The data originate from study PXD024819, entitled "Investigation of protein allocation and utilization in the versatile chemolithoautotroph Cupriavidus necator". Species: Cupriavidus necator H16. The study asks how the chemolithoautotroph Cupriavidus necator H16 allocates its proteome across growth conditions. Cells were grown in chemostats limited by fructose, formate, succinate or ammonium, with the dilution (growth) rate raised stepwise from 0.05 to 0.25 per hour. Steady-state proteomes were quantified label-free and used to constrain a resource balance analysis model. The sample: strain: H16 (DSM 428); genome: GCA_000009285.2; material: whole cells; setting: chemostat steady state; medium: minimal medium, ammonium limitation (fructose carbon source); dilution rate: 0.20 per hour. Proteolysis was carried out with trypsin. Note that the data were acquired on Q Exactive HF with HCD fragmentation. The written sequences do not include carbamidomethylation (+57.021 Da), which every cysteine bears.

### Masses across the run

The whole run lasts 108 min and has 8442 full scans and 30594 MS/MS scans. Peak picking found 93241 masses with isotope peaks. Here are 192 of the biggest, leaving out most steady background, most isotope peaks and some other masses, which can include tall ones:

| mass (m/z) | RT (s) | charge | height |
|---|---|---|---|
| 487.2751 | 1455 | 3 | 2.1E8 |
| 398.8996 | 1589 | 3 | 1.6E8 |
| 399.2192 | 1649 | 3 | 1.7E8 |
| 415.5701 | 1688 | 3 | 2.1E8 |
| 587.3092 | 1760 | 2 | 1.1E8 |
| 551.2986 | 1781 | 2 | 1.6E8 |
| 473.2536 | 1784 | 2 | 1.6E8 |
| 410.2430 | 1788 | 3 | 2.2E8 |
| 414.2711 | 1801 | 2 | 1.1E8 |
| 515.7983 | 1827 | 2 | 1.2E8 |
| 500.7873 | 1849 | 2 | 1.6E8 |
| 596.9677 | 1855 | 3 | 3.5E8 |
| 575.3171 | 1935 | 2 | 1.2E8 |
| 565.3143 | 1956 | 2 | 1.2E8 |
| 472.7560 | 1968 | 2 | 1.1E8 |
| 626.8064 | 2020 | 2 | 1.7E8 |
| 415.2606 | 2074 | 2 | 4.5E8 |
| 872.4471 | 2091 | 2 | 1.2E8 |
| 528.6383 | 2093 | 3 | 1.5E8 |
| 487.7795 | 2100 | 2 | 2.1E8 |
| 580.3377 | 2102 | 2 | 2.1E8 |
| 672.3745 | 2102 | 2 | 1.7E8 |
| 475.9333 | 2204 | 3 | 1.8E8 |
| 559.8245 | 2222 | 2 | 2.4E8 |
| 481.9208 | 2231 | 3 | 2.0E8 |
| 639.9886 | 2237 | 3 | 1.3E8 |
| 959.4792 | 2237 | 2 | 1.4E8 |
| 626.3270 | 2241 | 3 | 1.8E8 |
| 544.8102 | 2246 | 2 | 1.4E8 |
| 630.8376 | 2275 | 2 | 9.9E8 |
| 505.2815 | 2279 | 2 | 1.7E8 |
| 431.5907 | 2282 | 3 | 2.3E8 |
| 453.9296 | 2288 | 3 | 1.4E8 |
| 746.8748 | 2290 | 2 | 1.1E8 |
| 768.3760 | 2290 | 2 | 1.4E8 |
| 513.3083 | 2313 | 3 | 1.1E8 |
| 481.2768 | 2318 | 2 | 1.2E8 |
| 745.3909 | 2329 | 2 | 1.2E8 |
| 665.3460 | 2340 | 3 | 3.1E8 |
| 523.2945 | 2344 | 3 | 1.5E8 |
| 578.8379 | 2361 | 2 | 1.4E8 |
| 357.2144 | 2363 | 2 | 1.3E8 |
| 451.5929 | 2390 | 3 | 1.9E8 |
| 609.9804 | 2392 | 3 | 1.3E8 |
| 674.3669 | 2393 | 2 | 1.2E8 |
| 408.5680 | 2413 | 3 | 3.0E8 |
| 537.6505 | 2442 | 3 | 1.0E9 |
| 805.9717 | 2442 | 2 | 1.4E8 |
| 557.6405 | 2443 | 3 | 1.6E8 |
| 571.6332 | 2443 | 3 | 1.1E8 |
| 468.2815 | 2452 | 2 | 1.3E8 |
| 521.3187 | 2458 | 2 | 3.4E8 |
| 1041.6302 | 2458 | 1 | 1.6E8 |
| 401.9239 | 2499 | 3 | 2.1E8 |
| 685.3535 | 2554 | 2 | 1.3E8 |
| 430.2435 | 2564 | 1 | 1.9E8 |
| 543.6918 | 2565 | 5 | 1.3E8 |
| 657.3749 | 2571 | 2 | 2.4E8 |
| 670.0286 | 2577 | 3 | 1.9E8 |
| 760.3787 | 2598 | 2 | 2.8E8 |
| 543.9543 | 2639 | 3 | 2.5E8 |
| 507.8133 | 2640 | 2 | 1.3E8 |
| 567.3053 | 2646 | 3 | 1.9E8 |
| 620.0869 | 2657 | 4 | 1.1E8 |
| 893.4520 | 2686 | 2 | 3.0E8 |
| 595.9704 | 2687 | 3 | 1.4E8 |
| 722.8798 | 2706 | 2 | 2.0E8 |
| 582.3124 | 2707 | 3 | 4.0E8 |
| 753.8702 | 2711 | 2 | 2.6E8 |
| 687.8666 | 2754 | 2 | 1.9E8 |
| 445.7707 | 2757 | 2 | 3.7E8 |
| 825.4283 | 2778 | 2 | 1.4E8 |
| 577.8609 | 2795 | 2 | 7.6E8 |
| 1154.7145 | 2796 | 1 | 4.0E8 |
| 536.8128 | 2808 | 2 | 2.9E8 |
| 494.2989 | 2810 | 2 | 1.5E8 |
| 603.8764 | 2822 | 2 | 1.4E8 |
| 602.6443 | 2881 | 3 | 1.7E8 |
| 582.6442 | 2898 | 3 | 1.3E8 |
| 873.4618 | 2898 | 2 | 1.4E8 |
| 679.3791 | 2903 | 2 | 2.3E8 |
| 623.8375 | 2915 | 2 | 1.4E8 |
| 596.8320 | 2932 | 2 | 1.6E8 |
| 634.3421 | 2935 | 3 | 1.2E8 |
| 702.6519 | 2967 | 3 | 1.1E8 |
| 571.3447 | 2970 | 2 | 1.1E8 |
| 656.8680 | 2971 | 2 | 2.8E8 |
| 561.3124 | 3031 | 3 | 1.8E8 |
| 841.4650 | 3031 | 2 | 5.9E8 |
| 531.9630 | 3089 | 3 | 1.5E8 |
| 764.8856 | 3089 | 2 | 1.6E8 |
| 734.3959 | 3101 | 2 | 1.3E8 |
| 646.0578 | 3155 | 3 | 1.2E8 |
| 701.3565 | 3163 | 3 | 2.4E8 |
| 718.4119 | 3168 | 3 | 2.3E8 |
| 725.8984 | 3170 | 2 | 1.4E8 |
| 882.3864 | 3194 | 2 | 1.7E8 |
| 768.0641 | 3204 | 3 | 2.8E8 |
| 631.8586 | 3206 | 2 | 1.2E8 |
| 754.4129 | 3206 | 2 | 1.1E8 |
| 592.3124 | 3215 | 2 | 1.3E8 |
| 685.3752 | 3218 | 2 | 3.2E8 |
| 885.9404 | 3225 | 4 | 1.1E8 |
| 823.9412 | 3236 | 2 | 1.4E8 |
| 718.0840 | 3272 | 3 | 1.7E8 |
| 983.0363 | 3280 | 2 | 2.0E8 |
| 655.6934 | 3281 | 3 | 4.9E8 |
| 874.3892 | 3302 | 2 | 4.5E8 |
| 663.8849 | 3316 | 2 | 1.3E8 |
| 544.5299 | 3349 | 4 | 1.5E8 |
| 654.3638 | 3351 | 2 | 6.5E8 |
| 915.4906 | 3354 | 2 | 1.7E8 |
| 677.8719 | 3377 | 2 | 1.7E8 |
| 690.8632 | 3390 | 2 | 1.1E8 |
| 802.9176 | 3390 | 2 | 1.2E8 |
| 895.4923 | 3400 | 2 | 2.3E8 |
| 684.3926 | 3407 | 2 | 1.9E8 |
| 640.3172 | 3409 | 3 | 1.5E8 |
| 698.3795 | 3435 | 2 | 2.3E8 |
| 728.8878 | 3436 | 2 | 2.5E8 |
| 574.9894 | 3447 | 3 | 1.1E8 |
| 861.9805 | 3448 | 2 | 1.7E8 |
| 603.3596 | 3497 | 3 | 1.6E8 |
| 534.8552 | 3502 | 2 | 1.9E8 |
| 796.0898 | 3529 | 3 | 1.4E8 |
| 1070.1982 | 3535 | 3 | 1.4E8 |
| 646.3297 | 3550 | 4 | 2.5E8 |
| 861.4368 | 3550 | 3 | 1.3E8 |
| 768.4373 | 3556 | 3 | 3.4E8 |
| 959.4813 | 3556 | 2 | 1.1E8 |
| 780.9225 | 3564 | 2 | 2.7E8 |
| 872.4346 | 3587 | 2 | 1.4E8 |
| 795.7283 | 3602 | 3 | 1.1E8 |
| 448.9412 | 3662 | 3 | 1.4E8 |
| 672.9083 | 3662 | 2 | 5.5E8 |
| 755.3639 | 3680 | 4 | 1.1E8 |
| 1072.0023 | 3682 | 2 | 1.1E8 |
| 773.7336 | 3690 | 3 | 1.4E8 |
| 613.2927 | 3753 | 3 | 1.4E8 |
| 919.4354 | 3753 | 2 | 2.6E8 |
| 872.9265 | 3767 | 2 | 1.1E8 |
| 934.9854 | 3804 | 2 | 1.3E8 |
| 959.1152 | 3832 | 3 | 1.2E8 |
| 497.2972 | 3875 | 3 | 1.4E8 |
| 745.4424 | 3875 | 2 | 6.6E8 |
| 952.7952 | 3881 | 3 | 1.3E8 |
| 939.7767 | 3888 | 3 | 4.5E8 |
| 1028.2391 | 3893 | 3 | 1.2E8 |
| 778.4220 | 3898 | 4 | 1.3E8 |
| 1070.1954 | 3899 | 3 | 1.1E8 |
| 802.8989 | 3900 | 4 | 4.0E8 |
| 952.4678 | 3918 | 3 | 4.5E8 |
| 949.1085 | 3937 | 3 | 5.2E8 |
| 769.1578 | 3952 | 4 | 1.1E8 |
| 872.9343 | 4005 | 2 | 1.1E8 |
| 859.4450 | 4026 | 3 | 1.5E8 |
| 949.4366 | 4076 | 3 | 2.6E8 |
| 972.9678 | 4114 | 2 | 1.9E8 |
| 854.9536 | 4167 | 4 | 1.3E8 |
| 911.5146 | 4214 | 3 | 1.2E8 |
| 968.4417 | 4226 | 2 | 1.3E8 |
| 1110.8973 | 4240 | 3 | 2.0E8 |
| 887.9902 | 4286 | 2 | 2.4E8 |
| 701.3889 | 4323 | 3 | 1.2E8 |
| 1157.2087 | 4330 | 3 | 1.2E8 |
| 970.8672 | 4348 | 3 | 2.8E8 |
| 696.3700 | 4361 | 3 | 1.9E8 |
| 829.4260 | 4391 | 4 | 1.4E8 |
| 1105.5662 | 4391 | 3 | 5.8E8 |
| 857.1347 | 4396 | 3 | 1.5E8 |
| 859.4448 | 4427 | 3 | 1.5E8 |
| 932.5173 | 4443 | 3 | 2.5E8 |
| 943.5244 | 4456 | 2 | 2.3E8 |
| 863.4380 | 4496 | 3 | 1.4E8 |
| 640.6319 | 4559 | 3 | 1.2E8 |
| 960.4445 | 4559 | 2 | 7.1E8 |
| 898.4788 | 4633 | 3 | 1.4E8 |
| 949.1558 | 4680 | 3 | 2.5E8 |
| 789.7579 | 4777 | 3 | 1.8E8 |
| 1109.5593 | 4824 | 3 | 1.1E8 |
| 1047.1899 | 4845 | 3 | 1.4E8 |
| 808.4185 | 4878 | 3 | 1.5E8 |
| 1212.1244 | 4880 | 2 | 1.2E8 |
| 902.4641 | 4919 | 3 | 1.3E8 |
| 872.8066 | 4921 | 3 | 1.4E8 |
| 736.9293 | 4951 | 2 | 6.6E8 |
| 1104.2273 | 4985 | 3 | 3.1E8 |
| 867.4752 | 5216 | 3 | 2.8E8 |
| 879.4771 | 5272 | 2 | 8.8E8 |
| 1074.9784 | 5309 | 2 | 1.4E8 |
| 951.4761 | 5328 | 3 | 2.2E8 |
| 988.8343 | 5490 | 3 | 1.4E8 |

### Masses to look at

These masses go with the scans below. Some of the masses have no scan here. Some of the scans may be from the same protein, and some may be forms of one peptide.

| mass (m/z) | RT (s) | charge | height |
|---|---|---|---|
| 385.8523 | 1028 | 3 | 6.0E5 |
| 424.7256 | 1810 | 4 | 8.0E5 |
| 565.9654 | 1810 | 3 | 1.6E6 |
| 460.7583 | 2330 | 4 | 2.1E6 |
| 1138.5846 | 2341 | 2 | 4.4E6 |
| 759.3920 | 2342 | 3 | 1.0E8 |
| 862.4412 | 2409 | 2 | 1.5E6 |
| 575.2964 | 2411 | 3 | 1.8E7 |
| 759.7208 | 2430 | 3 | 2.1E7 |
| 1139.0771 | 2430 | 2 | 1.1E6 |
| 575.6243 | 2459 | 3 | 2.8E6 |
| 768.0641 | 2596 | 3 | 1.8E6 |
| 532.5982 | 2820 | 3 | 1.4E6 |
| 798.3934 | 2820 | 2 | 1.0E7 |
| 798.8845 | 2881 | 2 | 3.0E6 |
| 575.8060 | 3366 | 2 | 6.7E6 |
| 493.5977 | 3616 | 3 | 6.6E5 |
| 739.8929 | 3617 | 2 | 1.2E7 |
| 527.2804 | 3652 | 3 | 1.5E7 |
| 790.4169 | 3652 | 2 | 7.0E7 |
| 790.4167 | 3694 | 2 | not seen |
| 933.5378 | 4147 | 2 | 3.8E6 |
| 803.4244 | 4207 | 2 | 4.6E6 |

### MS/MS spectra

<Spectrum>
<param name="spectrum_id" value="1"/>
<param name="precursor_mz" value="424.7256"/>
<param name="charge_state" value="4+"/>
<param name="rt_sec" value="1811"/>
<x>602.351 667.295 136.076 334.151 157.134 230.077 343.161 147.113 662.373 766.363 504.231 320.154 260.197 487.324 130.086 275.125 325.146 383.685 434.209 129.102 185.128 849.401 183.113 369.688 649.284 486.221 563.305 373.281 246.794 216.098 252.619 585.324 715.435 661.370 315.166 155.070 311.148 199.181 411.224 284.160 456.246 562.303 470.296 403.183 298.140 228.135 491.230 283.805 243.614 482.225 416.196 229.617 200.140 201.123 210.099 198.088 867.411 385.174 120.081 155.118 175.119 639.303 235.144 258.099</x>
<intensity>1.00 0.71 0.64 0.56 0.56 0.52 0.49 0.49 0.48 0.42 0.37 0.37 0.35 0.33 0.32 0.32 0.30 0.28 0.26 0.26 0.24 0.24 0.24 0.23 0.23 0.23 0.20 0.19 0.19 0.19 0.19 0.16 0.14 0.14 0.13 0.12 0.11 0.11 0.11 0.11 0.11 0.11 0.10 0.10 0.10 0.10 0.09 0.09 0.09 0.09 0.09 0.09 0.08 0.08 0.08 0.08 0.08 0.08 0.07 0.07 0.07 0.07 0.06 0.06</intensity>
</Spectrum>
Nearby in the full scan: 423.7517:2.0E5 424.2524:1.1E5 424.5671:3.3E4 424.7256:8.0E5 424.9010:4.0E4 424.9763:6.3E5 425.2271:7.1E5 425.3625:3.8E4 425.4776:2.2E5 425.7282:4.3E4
Interpretation: HHQTYVTNLN(+0.98)NLIK
ID confidence: 0.95
Protein: Superoxide dismutase (sodA, Q0KE13)
Fragment ions: 602.351: y5, 667.295: b5, 136.076: immonium Y, 334.151: b5++, 230.077: internal-N(+0.98)N, 343.161: internal-NLN(+0.98), 147.113: y1, 766.363: b6, 504.231: b4, 260.197: y2, 487.324: y4, 130.086: y1-NH3, 275.125: b2, 325.146: b5-H2O++, 383.685: b6++, 434.209: b7++, 129.102: y1-H2O, 849.401: b7-H2O, 183.113: internal-VT-H2O, 649.284: b5-H2O, 486.221: b4-H2O, 373.281: y3, 216.098: internal-TN, 252.619: b4++, 585.324: y5-NH3, 715.435: y6, 315.166: internal-VTN, 456.246: internal-LN(+0.98)NL, 470.296: y4-NH3, 403.183: b3, 228.135: internal-NL, 491.230: b8++, 243.614: b4-H2O++, 482.225: b8-H2O++, 200.140: internal-NL-CO, 201.123: internal-VT, 198.088: internal-TN-H2O, 867.411: b7, 385.174: b3-H2O, 639.303: a5

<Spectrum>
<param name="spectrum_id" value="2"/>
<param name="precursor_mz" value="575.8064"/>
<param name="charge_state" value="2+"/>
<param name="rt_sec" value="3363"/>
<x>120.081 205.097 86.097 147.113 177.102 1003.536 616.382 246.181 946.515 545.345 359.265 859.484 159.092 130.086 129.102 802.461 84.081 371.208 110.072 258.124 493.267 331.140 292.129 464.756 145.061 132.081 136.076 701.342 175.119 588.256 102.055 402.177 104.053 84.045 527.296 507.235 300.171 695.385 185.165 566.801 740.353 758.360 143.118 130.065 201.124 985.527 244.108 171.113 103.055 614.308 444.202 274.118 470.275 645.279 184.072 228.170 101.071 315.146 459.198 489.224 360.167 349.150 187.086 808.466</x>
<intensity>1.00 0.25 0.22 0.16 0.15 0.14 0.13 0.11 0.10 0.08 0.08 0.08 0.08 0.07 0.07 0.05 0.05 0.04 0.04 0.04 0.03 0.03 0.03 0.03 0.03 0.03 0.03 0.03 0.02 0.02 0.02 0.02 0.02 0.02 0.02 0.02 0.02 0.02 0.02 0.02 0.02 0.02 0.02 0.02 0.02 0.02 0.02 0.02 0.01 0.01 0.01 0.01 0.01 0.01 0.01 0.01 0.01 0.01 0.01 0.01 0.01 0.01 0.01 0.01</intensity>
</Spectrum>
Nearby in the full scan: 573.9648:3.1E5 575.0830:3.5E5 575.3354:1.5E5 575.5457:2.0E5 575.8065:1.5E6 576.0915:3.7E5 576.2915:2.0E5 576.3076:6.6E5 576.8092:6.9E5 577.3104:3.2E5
Interpretation: FGSGWAWLVK
ID confidence: 0.99
Protein: Superoxide dismutase (sodA, Q0KE13)
Fragment ions: 120.081: immonium F, 205.097: b2, 86.097: immonium L/I, 147.113: y1, 177.102: a2, 1003.536: y9, 616.382: y5, 246.181: y2, 946.515: y8, 545.345: y4, 359.265: y3, 859.484: y7, 159.092: immonium W, 130.086: y1-NH3, 129.102: y1-H2O, 802.461: y6, 84.081: immonium K-NH3, 371.208: internal-AWL, 258.124: internal-WA, 493.267: y9-H2O++, 331.140: b4-H2O, 292.129: b3, 464.756: y8-H2O++, 145.061: internal-GS, 588.256: b6-H2O, 402.177: internal-SGWA, 300.171: internal-WL, 566.801: parent-H2O++, 985.527: y9-H2O, 244.108: internal-GW, 444.202: internal-WAW, 274.118: b3-H2O, 470.275: internal-AWLV, 228.170: y2-H2O, 315.146: internal-GWA, 349.150: b4, 187.086: b2-H2O

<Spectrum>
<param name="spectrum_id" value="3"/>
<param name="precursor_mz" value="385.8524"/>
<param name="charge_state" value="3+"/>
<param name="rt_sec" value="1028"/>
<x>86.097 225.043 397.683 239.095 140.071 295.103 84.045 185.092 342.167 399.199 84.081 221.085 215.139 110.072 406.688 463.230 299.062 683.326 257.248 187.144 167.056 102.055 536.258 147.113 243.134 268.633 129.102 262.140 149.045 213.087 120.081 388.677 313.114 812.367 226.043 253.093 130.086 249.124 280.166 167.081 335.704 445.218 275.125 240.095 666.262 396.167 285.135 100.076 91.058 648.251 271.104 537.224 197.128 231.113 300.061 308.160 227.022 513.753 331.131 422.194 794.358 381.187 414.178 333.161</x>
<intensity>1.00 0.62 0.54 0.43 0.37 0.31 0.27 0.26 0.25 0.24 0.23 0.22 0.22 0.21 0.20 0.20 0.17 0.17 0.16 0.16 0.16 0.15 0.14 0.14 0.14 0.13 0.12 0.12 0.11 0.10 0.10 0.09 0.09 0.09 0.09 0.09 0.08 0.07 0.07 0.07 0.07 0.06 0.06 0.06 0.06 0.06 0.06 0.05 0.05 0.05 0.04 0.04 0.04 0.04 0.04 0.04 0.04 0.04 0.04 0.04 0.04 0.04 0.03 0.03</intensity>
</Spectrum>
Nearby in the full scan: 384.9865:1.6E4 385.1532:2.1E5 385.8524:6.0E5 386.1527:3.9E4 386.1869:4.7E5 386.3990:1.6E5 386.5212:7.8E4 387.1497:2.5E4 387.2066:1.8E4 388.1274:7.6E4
Interpretation: ETLEFHHDK
ID confidence: 0.99
Protein: Superoxide dismutase (sodA, Q0KE13)
Fragment ions: 86.097: immonium L/I, 397.683: y6-H2O++, 84.045: immonium E-H2O, 342.167: y5++, 399.199: y3, 84.081: immonium K-NH3, 215.139: internal-TL, 110.072: immonium H, 406.688: y6++, 463.230: y7++, 683.326: y5, 187.144: internal-TL-CO, 102.055: a1, 536.258: y4, 147.113: y1, 243.134: internal-LE, 268.633: y4++, 129.102: y1-H2O, 262.140: y2, 213.087: b2-H2O, 120.081: immonium F, 812.367: y6, 253.093: internal-HD, 130.086: y1-NH3, 275.125: internal-HH, 396.167: internal-EFH-H2O, 285.135: internal-FH, 537.224: internal-FHHD, 197.128: internal-TL-H2O, 513.753: y8++, 422.194: internal-FHH, 794.358: y6-H2O, 381.187: y3-H2O, 414.178: internal-EFH, 333.161: y5-H2O++

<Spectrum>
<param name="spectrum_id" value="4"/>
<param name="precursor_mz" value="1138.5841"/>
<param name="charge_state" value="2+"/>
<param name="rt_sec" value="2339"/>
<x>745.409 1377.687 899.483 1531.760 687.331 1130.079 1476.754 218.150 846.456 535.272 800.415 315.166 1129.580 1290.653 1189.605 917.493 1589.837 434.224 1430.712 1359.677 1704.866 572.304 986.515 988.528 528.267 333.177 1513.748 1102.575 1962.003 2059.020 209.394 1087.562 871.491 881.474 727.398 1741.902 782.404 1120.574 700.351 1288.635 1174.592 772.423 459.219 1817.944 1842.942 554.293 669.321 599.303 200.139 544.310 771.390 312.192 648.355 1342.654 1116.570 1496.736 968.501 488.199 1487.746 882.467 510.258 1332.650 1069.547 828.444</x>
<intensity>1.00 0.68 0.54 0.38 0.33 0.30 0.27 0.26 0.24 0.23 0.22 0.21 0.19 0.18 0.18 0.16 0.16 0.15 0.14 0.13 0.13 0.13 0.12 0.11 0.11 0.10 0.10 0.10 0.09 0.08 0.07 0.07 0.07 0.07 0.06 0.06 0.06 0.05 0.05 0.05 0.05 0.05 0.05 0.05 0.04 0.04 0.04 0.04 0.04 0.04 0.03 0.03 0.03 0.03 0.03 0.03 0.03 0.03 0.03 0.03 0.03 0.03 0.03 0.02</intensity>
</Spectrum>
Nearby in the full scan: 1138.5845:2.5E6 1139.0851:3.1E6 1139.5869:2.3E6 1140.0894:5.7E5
Interpretation: KADGSLDLVSTSNAATPLTTDAK
ID confidence: 0.99
Protein: Superoxide dismutase (sodA, Q0KE13)
Fragment ions: 745.409: y7, 1377.687: y14, 899.483: b9, 1531.760: b16, 687.331: b7, 1130.079: parent-NH3++, 1476.754: y15, 218.150: y2, 846.456: y8, 535.272: y5, 800.415: b8, 315.166: b3, 1129.580: parent-H2O++, 1290.653: y13, 1189.605: y12, 917.493: y9, 1589.837: y16, 434.224: y4, 1430.712: b15, 1359.677: b14, 1704.866: y17, 572.304: b6, 986.515: b10, 988.528: y10, 528.267: internal-PLTTD, 333.177: y3, 1513.748: b16-H2O, 1102.575: y11, 1962.003: y20, 2059.020: b21, 1087.562: b11, 871.491: a9, 881.474: b9-H2O, 727.398: y7-H2O, 1741.902: b18, 782.404: b8-H2O, 1288.635: b13, 1174.592: b12, 772.423: a8, 459.219: b5, 1817.944: y18, 1842.942: b19, 554.293: b6-H2O, 669.321: b7-H2O, 599.303: internal-PLTTDA, 200.139: b2, 544.310: a6, 312.192: internal-TPL, 648.355: y6, 1342.654: b14-NH3, 968.501: b10-H2O, 1069.547: b11-H2O, 828.444: y8-H2O

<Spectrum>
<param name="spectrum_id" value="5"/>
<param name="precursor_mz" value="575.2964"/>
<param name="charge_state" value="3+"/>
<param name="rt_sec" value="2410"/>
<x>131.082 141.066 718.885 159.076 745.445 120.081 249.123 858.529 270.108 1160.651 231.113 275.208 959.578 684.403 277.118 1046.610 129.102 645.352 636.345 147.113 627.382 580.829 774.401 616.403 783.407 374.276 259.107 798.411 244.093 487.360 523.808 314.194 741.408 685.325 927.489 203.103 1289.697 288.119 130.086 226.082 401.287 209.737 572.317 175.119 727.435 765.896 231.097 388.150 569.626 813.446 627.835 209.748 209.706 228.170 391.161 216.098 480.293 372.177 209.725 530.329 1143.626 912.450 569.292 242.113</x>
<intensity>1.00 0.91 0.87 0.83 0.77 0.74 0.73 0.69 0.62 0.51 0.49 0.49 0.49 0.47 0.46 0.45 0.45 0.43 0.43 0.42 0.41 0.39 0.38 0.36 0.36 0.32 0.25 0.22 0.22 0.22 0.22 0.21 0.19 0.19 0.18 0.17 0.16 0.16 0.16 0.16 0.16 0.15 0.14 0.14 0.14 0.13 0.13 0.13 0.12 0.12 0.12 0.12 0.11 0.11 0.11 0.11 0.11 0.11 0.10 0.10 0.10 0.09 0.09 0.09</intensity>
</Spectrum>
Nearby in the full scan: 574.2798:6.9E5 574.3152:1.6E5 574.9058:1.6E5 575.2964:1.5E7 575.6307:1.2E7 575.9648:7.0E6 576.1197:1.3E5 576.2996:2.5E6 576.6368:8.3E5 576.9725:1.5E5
Interpretation: GTEFENSTLEEIVKK
ID confidence: 0.99
Protein: Superoxide dismutase (sodA, Q0KE13)
Fragment ions: 131.082: a2, 141.066: b2-H2O, 718.885: y12++, 159.076: b2, 745.445: y6, 120.081: immonium F, 249.123: internal-EF-CO, 858.529: y7, 270.108: b3-H2O, 1160.651: y10, 275.208: y2, 959.578: y8, 277.118: internal-EF, 1046.610: y9, 129.102: y1-H2O, 645.352: y11++, 636.345: y11-H2O++, 147.113: y1, 580.829: y10++, 774.401: y13-H2O++, 616.403: y5, 783.407: y13++, 374.276: y3, 259.107: internal-EF-H2O, 487.360: y4, 523.808: y9++, 203.103: internal-TE-CO, 1289.697: y11, 288.119: b3, 130.086: y1-NH3, 572.317: y10-NH3++, 727.435: y6-H2O, 231.097: internal-TE, 569.626: parent-NH3+++, 228.170: internal-VK, 391.161: internal-FEN, 480.293: y8++, 372.177: internal-LEE, 1143.626: y10-NH3, 569.292: parent-H2O+++
Probably mixed in: NEGRDILNEGPEILR (3+), giving 175.119: y1, 244.093: b2, 401.287: y3, 530.329: y4, 627.382: y5, 684.403: y6, 685.325: b6, 798.411: b7, 813.446: y7, 912.450: b8, 927.489: y8

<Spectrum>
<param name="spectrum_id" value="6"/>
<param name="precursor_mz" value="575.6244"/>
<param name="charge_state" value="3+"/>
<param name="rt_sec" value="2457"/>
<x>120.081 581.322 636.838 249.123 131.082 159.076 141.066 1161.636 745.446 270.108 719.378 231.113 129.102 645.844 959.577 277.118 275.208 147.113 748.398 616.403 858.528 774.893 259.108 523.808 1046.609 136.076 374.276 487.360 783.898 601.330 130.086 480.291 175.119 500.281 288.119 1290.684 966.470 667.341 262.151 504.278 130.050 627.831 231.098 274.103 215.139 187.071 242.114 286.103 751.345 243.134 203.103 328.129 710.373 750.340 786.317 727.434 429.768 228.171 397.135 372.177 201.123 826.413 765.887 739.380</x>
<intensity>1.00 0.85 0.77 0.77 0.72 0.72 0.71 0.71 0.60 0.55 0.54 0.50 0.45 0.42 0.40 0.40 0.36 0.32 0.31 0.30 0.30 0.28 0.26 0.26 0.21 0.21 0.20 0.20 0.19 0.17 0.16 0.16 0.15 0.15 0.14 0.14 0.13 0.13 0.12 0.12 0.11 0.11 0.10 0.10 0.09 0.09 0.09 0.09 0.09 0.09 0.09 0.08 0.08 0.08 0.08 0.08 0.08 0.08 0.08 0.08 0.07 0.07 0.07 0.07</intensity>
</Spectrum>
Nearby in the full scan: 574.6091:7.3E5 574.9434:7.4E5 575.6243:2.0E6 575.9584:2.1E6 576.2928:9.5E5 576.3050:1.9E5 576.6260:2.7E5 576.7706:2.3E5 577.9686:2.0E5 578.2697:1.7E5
Compared with scan 5, this peptide measures about 0.98 Da heavier. Shared peaks include scan 5's y4, y5, y6, y7, y8, y8++, y9 and y9++. Shifted by that mass, divided by the ion's charge: scan 5's y10 to 1161.636, y10++ to 581.322, y11 to 1290.684, y11++ to 645.844, y12++ to 719.378.
Interpretation: GTEFEN(+0.98)STLEEIVKK
ID confidence: 0.99
Protein: Superoxide dismutase (sodA, Q0KE13)
Fragment ions: 120.081: immonium F, 581.322: y10++, 636.838: y11-H2O++, 249.123: internal-EF-CO, 131.082: a2, 159.076: b2, 141.066: b2-H2O, 1161.636: y10, 745.446: y6, 270.108: b3-H2O, 719.378: y12++, 129.102: y1-H2O, 645.844: y11++, 959.577: y8, 277.118: internal-EF, 275.208: y2, 147.113: y1, 616.403: y5, 858.528: y7, 774.893: y13-H2O++, 259.108: internal-EF-H2O, 523.808: y9++, 1046.609: y9, 374.276: y3, 487.360: y4, 783.898: y13++, 130.086: y1-NH3, 480.291: y8++, 288.119: b3, 1290.684: y11, 231.098: internal-TE, 215.139: internal-TL, 243.134: internal-LE, 203.103: internal-TE-CO, 710.373: y12-H2O++, 727.434: y6-H2O, 429.768: y7++, 228.171: internal-VK, 372.177: internal-LEE

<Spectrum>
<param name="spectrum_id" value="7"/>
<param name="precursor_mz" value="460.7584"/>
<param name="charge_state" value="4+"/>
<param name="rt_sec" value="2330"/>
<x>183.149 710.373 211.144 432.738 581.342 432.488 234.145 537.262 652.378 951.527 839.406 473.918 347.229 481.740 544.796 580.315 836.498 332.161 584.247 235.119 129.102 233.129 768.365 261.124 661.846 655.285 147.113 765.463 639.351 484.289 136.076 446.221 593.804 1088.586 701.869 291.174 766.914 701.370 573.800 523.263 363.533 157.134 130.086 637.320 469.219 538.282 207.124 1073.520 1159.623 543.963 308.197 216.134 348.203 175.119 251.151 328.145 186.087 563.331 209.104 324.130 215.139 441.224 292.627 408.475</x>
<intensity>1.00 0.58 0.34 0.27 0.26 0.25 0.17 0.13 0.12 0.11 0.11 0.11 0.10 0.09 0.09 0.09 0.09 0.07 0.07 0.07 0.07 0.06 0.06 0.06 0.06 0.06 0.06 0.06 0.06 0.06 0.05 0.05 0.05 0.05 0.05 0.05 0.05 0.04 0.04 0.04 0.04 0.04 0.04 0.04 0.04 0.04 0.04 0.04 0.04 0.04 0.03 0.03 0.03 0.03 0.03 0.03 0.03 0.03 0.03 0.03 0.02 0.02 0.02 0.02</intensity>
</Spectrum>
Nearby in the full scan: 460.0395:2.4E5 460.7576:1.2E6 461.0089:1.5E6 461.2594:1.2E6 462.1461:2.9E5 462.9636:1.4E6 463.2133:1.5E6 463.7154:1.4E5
Interpretation: LPPLPYAHDALAPHISK
ID confidence: 0.99
Protein: Superoxide dismutase (sodA, Q0KE13)
Fragment ions: 183.149: a2, 710.373: y13++, 211.144: b2, 432.738: y16++++ iso1, 581.342: y5, 432.488: y16++++, 234.145: y2, 652.378: y6, 951.527: y9, 473.918: y13+++, 347.229: y3, 544.796: y10++, 580.315: y11++, 836.498: y8, 332.161: internal-PYA, 584.247: internal-PYAHD, 235.119: internal-PH, 129.102: y1-H2O, 233.129: internal-PY-CO, 261.124: internal-PY, 661.846: y12++, 655.285: internal-PYAHDA, 147.113: y1, 765.463: y7, 639.351: internal-PPLPYA, 484.289: y4, 136.076: immonium Y, 1088.586: y10, 701.869: y13-H2O++ iso1, 291.174: y5++, 766.914: y14++, 701.370: y13-H2O++, 363.533: y10+++, 130.086: y1-NH3, 469.219: internal-PYAH, 538.282: b10++, 207.124: internal-PH-CO, 1159.623: y11, 543.963: y15+++, 308.197: b3, 216.134: y2-H2O, 348.203: internal-PHI, 251.151: internal-HI, 563.331: y5-H2O, 209.104: internal-AH, 324.130: internal-AHD

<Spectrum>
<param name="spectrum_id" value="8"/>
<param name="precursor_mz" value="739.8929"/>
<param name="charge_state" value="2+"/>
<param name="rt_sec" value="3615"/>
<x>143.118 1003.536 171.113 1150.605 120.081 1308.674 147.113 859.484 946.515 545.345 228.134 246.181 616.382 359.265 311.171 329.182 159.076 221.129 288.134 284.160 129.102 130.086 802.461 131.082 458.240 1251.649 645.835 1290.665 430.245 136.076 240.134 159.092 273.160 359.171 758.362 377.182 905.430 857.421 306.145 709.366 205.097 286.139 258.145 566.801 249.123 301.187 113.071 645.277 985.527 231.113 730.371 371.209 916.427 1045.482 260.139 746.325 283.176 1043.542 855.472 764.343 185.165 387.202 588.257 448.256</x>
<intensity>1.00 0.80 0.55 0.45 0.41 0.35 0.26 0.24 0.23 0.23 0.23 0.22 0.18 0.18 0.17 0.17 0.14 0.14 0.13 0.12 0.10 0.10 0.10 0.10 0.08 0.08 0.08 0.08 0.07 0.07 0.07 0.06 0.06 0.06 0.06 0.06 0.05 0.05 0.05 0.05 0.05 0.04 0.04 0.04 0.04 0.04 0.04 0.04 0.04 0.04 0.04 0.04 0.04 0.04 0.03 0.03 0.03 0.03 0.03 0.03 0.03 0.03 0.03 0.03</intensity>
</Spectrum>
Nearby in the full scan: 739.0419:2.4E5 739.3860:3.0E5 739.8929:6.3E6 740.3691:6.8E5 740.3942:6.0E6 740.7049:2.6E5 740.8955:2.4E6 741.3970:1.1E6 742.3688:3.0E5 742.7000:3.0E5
Against scan 2, the neutral mass is about 328.17 Da heavier. The peaks in common include that scan's y2, y3, y4, y5, y6, y7, y8 and y9.
Interpretation: AVGTFGSGWAWLVK
ID confidence: 0.99
Protein: Superoxide dismutase (sodA, Q0KE13)
Fragment ions: 143.118: a2, 1003.536: y9, 171.113: b2, 1150.605: y10, 120.081: immonium F, 1308.674: y12, 147.113: y1, 859.484: y7, 946.515: y8, 545.345: y4, 228.134: b3, 246.181: y2, 616.382: y5, 359.265: y3, 311.171: b4-H2O, 329.182: b4, 159.076: internal-GT, 221.129: internal-TF-CO, 288.134: internal-GTF-H2O, 129.102: y1-H2O, 130.086: y1-NH3, 802.461: y6, 131.082: internal-GT-CO, 458.240: b5-H2O, 1251.649: y11, 645.835: y12-H2O++, 1290.665: y12-H2O, 430.245: y7++, 240.134: internal-VGT-H2O, 159.092: immonium W, 306.145: internal-GTF, 205.097: internal-FG, 258.145: internal-VGT, 566.801: y10-H2O++, 249.123: internal-TF, 301.187: a4, 985.527: y9-H2O, 231.113: internal-TF-H2O, 371.209: internal-AWL, 916.427: b10-H2O

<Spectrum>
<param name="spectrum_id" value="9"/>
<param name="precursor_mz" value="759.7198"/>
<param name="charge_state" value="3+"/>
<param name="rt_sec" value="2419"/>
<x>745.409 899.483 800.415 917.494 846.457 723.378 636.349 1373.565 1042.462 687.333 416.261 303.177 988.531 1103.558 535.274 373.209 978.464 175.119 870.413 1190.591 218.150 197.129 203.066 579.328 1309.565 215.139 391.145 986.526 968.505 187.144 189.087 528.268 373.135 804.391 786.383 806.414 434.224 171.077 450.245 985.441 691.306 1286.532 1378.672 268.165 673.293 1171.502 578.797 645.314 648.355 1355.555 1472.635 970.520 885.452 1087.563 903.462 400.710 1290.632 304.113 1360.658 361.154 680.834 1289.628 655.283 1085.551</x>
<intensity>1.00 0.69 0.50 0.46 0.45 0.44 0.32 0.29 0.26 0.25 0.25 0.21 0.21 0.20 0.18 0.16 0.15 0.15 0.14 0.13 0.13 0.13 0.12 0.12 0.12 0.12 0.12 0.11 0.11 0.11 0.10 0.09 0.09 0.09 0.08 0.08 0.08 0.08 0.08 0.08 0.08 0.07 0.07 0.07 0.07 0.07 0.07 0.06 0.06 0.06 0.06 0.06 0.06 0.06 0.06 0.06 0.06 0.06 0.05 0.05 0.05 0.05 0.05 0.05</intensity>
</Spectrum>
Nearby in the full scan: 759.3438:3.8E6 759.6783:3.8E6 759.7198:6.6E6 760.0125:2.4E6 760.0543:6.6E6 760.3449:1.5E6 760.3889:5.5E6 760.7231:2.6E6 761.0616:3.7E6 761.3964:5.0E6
Against scan 4, the neutral mass is about 0.98 Da heavier. Shared peaks include scan 4's y2, y4, y5, y6, y7, y8, y9 and y10. Moved by the same mass: scan 4's b13 to 1289.628, b14 to 1360.658, y11 to 1103.558, y12 to 1190.591, y14 to 1378.672.
Interpretation: KADGSLDLVSTSN(+0.98)AATPLTTDAK
ID confidence: 0.99
Protein: Superoxide dismutase (sodA, Q0KE13)
Fragment ions: 745.409: y7, 899.483: b9, 800.415: b8, 917.494: y9, 846.457: y8, 687.333: b7, 988.531: y10, 1103.558: y11, 535.274: y5, 373.209: y7++, 1190.591: y12, 218.150: y2, 197.129: internal-LT-H2O, 203.066: internal-SN(+0.98), 215.139: internal-LT, 391.145: internal-STSN(+0.98), 968.505: b10-H2O, 187.144: internal-LT-CO, 189.087: internal-ST, 528.268: internal-PLTTD, 434.224: y4, 171.077: internal-ST-H2O, 450.245: b9++, 1378.672: y14, 578.797: b12-H2O++, 645.314: b13++, 648.355: y6, 970.520: y10-H2O, 1087.563: b11, 400.710: b8++, 1290.632: b13 iso1, 304.113: internal-TSN(+0.98), 1360.658: b14, 680.834: b14++, 1289.628: b13, 1085.551: y11-H2O

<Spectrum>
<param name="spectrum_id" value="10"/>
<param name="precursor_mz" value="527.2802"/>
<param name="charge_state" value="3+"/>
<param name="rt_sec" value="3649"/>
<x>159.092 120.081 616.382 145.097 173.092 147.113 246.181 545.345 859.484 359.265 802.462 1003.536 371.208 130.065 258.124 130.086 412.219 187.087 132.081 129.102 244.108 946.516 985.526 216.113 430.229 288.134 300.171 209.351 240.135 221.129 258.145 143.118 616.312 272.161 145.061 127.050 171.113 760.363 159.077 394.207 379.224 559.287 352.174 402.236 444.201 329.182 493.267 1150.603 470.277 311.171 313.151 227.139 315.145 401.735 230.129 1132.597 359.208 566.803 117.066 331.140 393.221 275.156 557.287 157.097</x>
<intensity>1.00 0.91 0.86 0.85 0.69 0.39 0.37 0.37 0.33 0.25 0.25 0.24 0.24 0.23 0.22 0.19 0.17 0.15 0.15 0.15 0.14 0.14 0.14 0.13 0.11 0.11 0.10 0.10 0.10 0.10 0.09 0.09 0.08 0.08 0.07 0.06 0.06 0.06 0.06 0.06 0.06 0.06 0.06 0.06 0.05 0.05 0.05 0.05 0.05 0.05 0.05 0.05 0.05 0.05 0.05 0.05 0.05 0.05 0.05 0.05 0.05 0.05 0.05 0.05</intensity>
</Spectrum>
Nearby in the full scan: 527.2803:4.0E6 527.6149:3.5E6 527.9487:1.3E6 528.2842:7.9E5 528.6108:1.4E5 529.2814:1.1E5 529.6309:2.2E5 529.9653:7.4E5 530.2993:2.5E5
Relative to scan 8, the neutral mass is about 101.05 Da heavier. Recurring here: scan 8's y3, y4, y5, y6, y7, y8, y9 and y10. Moved by the same mass: scan 8's b2 to 272.161 (b3 here), b3 to 329.182 (b4 here), b4 to 430.229 (b5 here).
Interpretation: TAVGTFGSGWAWLVK
ID confidence: 0.99
Protein: Superoxide dismutase (sodA, Q0KE13)
Fragment ions: 159.092: immonium W, 120.081: immonium F, 616.382: y5, 145.097: a2, 173.092: b2, 147.113: y1, 246.181: y2, 545.345: y4, 859.484: y7, 359.265: y3, 802.462: y6, 1003.536: y9, 371.208: internal-AWL, 258.124: internal-WA, 130.086: y1-NH3, 412.219: b5-H2O, 129.102: y1-H2O, 244.108: internal-GW, 946.516: y8, 985.526: y9-H2O, 216.113: internal-GW-CO, 430.229: b5, 300.171: internal-WL, 240.135: internal-VGT-H2O, 258.145: internal-VGT, 143.118: internal-AV-CO, 616.312: b7-H2O, 272.161: b3, 145.061: internal-GS, 127.050: internal-GS-H2O, 171.113: internal-AV, 760.363: b9-H2O, 159.077: internal-GT, 559.287: b6-H2O, 402.236: a5, 444.201: internal-WAW, 329.182: b4, 493.267: y9-H2O++, 1150.603: y10, 470.277: internal-AWLV, 311.171: b4-H2O, 315.145: internal-GWA, 401.735: y6++, 230.129: internal-WA-CO, 1132.597: y10-H2O, 566.803: y10-H2O++, 117.066: internal-GS-CO, 331.140: internal-SGW, 393.221: y6-NH3++, 557.287: internal-WAWL, 157.097: internal-VG

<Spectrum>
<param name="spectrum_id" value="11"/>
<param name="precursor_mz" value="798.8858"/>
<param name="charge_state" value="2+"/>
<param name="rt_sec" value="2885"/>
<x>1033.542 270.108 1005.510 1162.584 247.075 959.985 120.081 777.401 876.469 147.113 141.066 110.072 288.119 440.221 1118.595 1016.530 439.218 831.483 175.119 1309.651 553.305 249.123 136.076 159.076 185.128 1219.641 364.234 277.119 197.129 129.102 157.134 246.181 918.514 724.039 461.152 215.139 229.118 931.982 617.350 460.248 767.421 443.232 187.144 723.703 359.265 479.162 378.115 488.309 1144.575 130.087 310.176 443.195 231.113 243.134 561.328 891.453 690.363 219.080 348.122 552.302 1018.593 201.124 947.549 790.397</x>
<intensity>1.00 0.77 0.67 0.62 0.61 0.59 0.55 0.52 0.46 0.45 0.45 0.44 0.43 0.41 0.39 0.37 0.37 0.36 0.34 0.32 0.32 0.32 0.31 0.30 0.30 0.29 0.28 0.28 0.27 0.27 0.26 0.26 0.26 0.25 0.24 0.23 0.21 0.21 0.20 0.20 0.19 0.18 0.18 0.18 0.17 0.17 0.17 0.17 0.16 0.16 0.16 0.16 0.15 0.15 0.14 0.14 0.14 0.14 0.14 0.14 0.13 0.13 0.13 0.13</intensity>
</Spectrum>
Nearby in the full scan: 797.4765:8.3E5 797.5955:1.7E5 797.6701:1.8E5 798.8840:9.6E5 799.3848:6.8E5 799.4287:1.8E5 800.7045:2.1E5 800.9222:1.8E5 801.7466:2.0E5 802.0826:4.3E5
Compared with scan 6, the neutral mass is about 128.09 Da lighter. Shared peaks include scan 6's b2, b3 and y1. Shifted by that mass: that scan's y3 to 246.181 (y2 here), y4 to 359.265 (y3 here), y5 to 488.309 (y4 here), y6 to 617.350 (y5 here), y8 to 831.483 (y7 here).
Interpretation: GTEFEN(+0.98)STLEEIVK
ID confidence: 0.99
Protein: Superoxide dismutase (sodA, Q0KE13)
Fragment ions: 1033.542: y9, 270.108: b3-H2O, 1162.584: y10, 120.081: immonium F, 147.113: y1, 141.066: b2-H2O, 288.119: b3, 831.483: y7, 1309.651: y11, 159.076: b2, 129.102: y1-H2O, 246.181: y2, 918.514: y8, 617.350: y5, 359.265: y3, 488.309: y4, 1144.575: y10-H2O, 130.087: y1-NH3

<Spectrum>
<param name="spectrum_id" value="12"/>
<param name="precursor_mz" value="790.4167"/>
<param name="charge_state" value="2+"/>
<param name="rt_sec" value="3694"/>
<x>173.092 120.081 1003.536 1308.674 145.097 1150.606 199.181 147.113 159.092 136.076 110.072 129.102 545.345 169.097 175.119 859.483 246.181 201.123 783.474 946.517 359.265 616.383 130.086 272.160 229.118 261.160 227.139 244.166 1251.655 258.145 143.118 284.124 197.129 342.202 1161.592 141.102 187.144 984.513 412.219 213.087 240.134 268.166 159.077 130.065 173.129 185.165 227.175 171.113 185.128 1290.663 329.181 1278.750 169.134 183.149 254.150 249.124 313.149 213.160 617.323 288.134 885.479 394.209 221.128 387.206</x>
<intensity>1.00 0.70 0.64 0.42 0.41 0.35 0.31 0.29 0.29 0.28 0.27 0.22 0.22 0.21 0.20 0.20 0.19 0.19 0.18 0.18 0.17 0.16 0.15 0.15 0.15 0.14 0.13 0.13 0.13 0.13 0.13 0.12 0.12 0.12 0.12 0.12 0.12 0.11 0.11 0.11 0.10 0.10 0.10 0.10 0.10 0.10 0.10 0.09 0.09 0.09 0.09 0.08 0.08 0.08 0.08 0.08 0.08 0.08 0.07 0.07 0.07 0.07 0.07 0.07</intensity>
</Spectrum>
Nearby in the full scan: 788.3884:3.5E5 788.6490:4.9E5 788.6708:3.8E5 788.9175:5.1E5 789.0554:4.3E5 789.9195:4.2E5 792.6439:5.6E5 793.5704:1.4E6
The same neutral mass as scan 10, in a different charge state. Shared peaks include scan 10's y2, y3, y4, y5, y7, y8, y9 and y10.
Interpretation: TAVGTFGSGWAWLVK
ID confidence: 0.99
Protein: Superoxide dismutase (sodA, Q0KE13)
Fragment ions: 173.092: b2, 120.081: immonium F, 1003.536: y9, 1308.674: y12, 145.097: a2, 1150.606: y10, 147.113: y1, 159.092: immonium W, 129.102: y1-H2O, 545.345: y4, 859.483: y7, 246.181: y2, 946.517: y8, 359.265: y3, 616.383: y5, 130.086: y1-NH3, 272.160: b3, 244.166: a3, 1251.655: y11, 258.145: internal-VGT, 143.118: internal-AV-CO, 412.219: b5-H2O, 240.134: internal-VGT-H2O, 159.077: internal-GT, 185.165: internal-LV-CO, 171.113: internal-AV, 1290.663: y12-H2O, 329.181: b4, 254.150: b3-H2O, 249.124: internal-TF, 213.160: internal-LV, 617.323: y11-H2O++, 221.128: internal-TF-CO

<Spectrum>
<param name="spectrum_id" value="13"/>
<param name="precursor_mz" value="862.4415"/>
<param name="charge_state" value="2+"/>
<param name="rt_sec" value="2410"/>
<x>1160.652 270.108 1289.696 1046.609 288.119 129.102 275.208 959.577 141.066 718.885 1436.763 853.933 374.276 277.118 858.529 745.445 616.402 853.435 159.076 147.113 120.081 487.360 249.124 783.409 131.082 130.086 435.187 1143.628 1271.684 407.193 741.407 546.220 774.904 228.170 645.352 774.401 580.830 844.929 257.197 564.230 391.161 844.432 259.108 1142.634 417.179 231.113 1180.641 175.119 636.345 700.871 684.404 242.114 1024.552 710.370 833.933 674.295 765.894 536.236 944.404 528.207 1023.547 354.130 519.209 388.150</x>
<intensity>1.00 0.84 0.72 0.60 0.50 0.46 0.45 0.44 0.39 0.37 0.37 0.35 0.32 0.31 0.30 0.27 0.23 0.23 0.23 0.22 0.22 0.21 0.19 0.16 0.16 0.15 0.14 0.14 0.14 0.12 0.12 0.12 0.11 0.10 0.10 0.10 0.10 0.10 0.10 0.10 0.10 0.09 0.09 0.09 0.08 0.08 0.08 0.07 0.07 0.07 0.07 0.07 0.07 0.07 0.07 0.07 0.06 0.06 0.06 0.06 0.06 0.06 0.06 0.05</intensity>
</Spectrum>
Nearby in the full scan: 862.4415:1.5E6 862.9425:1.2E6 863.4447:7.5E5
The same neutral mass as scan 5, at another charge and at about the same time. Recurring here: scan 5's y8, y9, y10, y10++, y11, y11++, y12++ and y13++.
Interpretation: GTEFENSTLEEIVKK
ID confidence: 0.99
Protein: Superoxide dismutase (sodA, Q0KE13)
Fragment ions: 1160.652: y10, 270.108: b3-H2O, 1289.696: y11, 1046.609: y9, 288.119: b3, 129.102: y1-H2O, 275.208: y2, 959.577: y8, 141.066: b2-H2O, 718.885: y12++, 1436.763: y12, 853.933: parent-NH3++, 374.276: y3, 277.118: internal-EF, 858.529: y7, 745.445: y6, 616.402: y5, 853.435: parent-H2O++, 159.076: b2, 147.113: y1, 120.081: immonium F, 487.360: y4, 249.124: internal-EF-CO, 783.409: y13++, 131.082: a2, 130.086: y1-NH3, 435.187: b4, 1143.628: y10-NH3, 1271.684: y11-H2O, 407.193: a4, 546.220: b5-H2O, 774.904: y13-H2O++ iso1, 228.170: internal-VK, 645.352: y11++, 774.401: y13-H2O++, 580.830: y10++, 257.197: y2-H2O, 564.230: b5, 391.161: internal-FEN, 259.108: internal-EF-H2O, 1142.634: y10-H2O, 417.179: b4-H2O, 636.345: y11-H2O++, 710.370: y12-NH3++, 833.933: y14++, 536.236: a5

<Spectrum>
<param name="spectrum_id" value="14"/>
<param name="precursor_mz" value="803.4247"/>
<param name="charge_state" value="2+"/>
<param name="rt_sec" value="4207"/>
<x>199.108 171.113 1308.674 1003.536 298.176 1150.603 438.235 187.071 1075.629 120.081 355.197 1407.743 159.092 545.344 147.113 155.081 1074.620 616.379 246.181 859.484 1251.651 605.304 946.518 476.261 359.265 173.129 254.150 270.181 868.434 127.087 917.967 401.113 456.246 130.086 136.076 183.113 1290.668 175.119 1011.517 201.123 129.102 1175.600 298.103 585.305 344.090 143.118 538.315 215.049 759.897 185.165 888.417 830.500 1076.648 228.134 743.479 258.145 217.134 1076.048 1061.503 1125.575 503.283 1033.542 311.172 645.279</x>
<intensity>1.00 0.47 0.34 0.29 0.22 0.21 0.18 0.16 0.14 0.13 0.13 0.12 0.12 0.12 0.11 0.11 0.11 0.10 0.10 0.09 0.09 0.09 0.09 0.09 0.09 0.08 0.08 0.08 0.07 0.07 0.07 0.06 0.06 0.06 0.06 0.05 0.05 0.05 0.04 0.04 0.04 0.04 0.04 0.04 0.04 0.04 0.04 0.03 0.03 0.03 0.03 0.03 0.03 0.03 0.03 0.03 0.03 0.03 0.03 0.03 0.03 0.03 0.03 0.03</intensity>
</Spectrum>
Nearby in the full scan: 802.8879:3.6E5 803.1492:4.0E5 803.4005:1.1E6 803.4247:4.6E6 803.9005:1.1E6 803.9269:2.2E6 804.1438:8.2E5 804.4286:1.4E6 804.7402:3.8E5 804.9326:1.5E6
Relative to scan 12, the neutral mass is about 26.02 Da heavier. Shared peaks include that scan's y4, y5, y7, y8, y9, y10, y11 and y12. Moved by the same mass: that scan's b2 to 199.108, b3 to 298.176, b4 to 355.197.
Interpretation: (+26.02)-TAVGTFGSGWAWLVK
ID confidence: 0.80
Other possibilities: anything else (confidence 0.20)
Protein: Superoxide dismutase (sodA, Q0KE13), if the peptide is right
Fragment ions: 199.108: b2, 171.113: a2, 1308.674: y12, 1003.536: y9, 298.176: b3, 1150.603: y10, 438.235: b5-H2O, 120.081: immonium F, 355.197: b4, 1407.743: y13, 159.092: immonium W, 545.344: y4, 147.113: y1, 616.379: y5, 246.181: y2, 859.484: y7, 1251.651: y11, 946.518: y8, 359.265: y3, 270.181: a3, 456.246: b5, 130.086: y1-NH3, 1290.668: y12-H2O, 129.102: y1-H2O, 585.305: b6-H2O, 228.134: internal-AVG, 258.145: internal-VGT, 1061.503: b11

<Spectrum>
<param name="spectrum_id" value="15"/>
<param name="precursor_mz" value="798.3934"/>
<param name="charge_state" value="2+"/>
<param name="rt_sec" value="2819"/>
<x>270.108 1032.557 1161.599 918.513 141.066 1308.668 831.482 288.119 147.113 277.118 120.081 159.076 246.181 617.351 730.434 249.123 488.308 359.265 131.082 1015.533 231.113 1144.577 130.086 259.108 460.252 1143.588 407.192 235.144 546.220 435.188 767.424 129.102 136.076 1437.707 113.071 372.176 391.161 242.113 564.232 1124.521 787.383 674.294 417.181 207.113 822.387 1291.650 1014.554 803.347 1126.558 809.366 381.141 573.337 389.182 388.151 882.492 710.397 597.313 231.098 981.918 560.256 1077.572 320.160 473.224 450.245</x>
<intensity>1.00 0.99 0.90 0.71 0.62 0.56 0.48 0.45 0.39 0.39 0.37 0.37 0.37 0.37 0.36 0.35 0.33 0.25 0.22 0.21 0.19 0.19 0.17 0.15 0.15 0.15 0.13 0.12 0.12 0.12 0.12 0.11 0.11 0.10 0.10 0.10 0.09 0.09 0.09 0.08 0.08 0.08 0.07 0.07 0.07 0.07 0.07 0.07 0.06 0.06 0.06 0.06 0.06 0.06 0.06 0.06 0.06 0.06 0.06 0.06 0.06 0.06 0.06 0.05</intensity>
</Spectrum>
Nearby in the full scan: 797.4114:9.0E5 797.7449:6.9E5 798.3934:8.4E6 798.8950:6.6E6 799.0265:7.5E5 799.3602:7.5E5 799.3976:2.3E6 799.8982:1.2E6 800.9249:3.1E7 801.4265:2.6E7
Relative to scan 11, this peptide measures about 0.98 Da lighter. Recurring here: that scan's b3, y1, y2, y3, y4, y5, y7 and y8. Shifted by that mass: scan 11's y9 to 1032.557, y10 to 1161.599, y11 to 1308.668.
Interpretation: GTEFENSTLEEIVK
ID confidence: 0.99
Protein: Superoxide dismutase (sodA, Q0KE13)
Fragment ions: 270.108: b3-H2O, 1032.557: y9, 1161.599: y10, 918.513: y8, 141.066: b2-H2O, 1308.668: y11, 831.482: y7, 288.119: b3, 147.113: y1, 277.118: internal-EF, 120.081: immonium F, 159.076: b2, 246.181: y2, 617.351: y5, 730.434: y6, 249.123: internal-EF-CO, 488.308: y4, 359.265: y3, 131.082: a2, 1015.533: y9-NH3, 1144.577: y10-NH3, 130.086: y1-NH3, 259.108: internal-EF-H2O, 1143.588: y10-H2O, 407.192: a4, 546.220: b5-H2O, 435.188: b4, 129.102: y1-H2O, 1437.707: y12, 372.176: internal-LEE, 391.161: internal-FEN, 564.232: b5, 417.181: b4-H2O, 1291.650: y11-NH3, 1014.554: y9-H2O, 231.098: internal-TE, 473.224: internal-TLEE

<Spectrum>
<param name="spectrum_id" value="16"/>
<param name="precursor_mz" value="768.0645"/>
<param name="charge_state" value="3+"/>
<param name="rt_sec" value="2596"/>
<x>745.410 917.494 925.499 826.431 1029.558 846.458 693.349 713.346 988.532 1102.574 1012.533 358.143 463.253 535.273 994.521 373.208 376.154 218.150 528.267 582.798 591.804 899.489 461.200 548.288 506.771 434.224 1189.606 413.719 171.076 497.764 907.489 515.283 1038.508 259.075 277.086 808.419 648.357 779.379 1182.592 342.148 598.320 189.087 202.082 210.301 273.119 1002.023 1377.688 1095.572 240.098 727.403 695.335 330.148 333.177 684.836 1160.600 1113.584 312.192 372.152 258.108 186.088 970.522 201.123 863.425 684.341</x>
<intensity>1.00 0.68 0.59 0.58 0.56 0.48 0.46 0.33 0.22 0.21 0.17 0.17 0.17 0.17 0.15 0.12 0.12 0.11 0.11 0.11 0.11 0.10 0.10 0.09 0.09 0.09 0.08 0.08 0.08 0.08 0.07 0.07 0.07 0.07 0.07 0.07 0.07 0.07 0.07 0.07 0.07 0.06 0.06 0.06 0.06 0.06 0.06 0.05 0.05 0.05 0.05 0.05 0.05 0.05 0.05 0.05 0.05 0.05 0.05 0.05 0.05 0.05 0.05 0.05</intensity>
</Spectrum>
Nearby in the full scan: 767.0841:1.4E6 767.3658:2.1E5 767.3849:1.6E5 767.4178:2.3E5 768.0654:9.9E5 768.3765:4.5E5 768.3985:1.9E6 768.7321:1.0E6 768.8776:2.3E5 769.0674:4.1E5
Against scan 4, this peptide measures about 26.02 Da heavier. Recurring here: that scan's y6, y7, y8, y9, y10, y11, y12 and y14. Moved by the same mass: that scan's b6 to 598.320, b7 to 713.346, b8 to 826.431, b9 to 925.499, b10 to 1012.533.
Interpretation: (+26.02)-KADGSLDLVSTSNAATPLTTDAK
ID confidence: 0.85
Other possibilities: anything else (confidence 0.15)
Protein: Superoxide dismutase (sodA, Q0KE13)
Fragment ions: 745.410: y7, 917.494: y9, 925.499: b9, 826.431: b8, 846.458: y8, 693.349: b14++, 713.346: b7, 988.532: y10, 1102.574: y11, 1012.533: b10, 463.253: b9++, 535.273: y5, 994.521: b10-H2O, 373.208: y7++, 218.150: y2, 528.267: internal-PLTTD, 591.804: b12-H2O++, 899.489: y9-H2O, 548.288: b11-H2O++, 506.771: b10++, 434.224: y4, 1189.606: y12, 413.719: b8++, 171.076: internal-ST-H2O, 497.764: b10-H2O++, 907.489: b9-H2O, 808.419: b8-H2O, 648.357: y6, 1182.592: b12-H2O, 598.320: b6, 189.087: internal-ST, 202.082: internal-SN, 273.119: internal-SNA, 1377.688: y14, 1095.572: b11-H2O, 727.403: y7-H2O, 695.335: b7-H2O, 333.177: y3, 684.836: b14-NH3++, 1113.584: b11, 312.192: internal-TPL, 186.088: internal-NA, 970.522: y10-H2O, 201.123: y2-NH3, 684.341: b14-H2O++

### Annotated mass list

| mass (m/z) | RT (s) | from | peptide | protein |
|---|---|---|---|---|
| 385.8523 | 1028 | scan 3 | ETLEFHHDK | sodA |
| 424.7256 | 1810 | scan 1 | HHQTYVTNLN(+0.98)NLIK | sodA |
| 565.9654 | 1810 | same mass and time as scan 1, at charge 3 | HHQTYVTNLN(+0.98)NLIK | sodA |
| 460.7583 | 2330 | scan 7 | LPPLPYAHDALAPHISK | sodA |
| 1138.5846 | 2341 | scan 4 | KADGSLDLVSTSNAATPLTTDAK | sodA |
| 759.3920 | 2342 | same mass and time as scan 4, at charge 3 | KADGSLDLVSTSNAATPLTTDAK | sodA |
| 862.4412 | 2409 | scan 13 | GTEFENSTLEEIVKK | sodA |
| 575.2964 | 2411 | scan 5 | GTEFENSTLEEIVKK | sodA |
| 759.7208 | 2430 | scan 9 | KADGSLDLVSTSN(+0.98)AATPLTTDAK | sodA |
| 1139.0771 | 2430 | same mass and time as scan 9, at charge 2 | KADGSLDLVSTSN(+0.98)AATPLTTDAK | sodA |
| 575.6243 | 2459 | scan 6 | GTEFEN(+0.98)STLEEIVKK | sodA |
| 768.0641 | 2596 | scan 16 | (+26.02)-KADGSLDLVSTSNAATPLTTDAK | sodA |
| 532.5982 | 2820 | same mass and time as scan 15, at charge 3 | GTEFENSTLEEIVK | sodA |
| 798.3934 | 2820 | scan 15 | GTEFENSTLEEIVK | sodA |
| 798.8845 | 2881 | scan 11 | GTEFEN(+0.98)STLEEIVK | sodA |
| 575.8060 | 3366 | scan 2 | FGSGWAWLVK | sodA |
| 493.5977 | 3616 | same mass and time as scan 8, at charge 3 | AVGTFGSGWAWLVK | sodA |
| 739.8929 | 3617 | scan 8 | AVGTFGSGWAWLVK | sodA |
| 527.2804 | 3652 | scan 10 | TAVGTFGSGWAWLVK | sodA |
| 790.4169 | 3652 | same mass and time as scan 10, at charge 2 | TAVGTFGSGWAWLVK | sodA |
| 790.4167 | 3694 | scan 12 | TAVGTFGSGWAWLVK | sodA |
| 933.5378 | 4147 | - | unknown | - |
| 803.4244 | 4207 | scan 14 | (+26.02)-TAVGTFGSGWAWLVK (uncertain) | sodA, if the peptide is right |

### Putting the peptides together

- Scans 1, 2, 3, 4, 5, 6, 7, 8, 9, 10, 11, 12, 13, 15 and 16: 9 peptides of Superoxide dismutase (sodA, Q0KE13). These scans cover residues 5-59 and 114-151 of its 193 residues. Scan 14 may belong here too.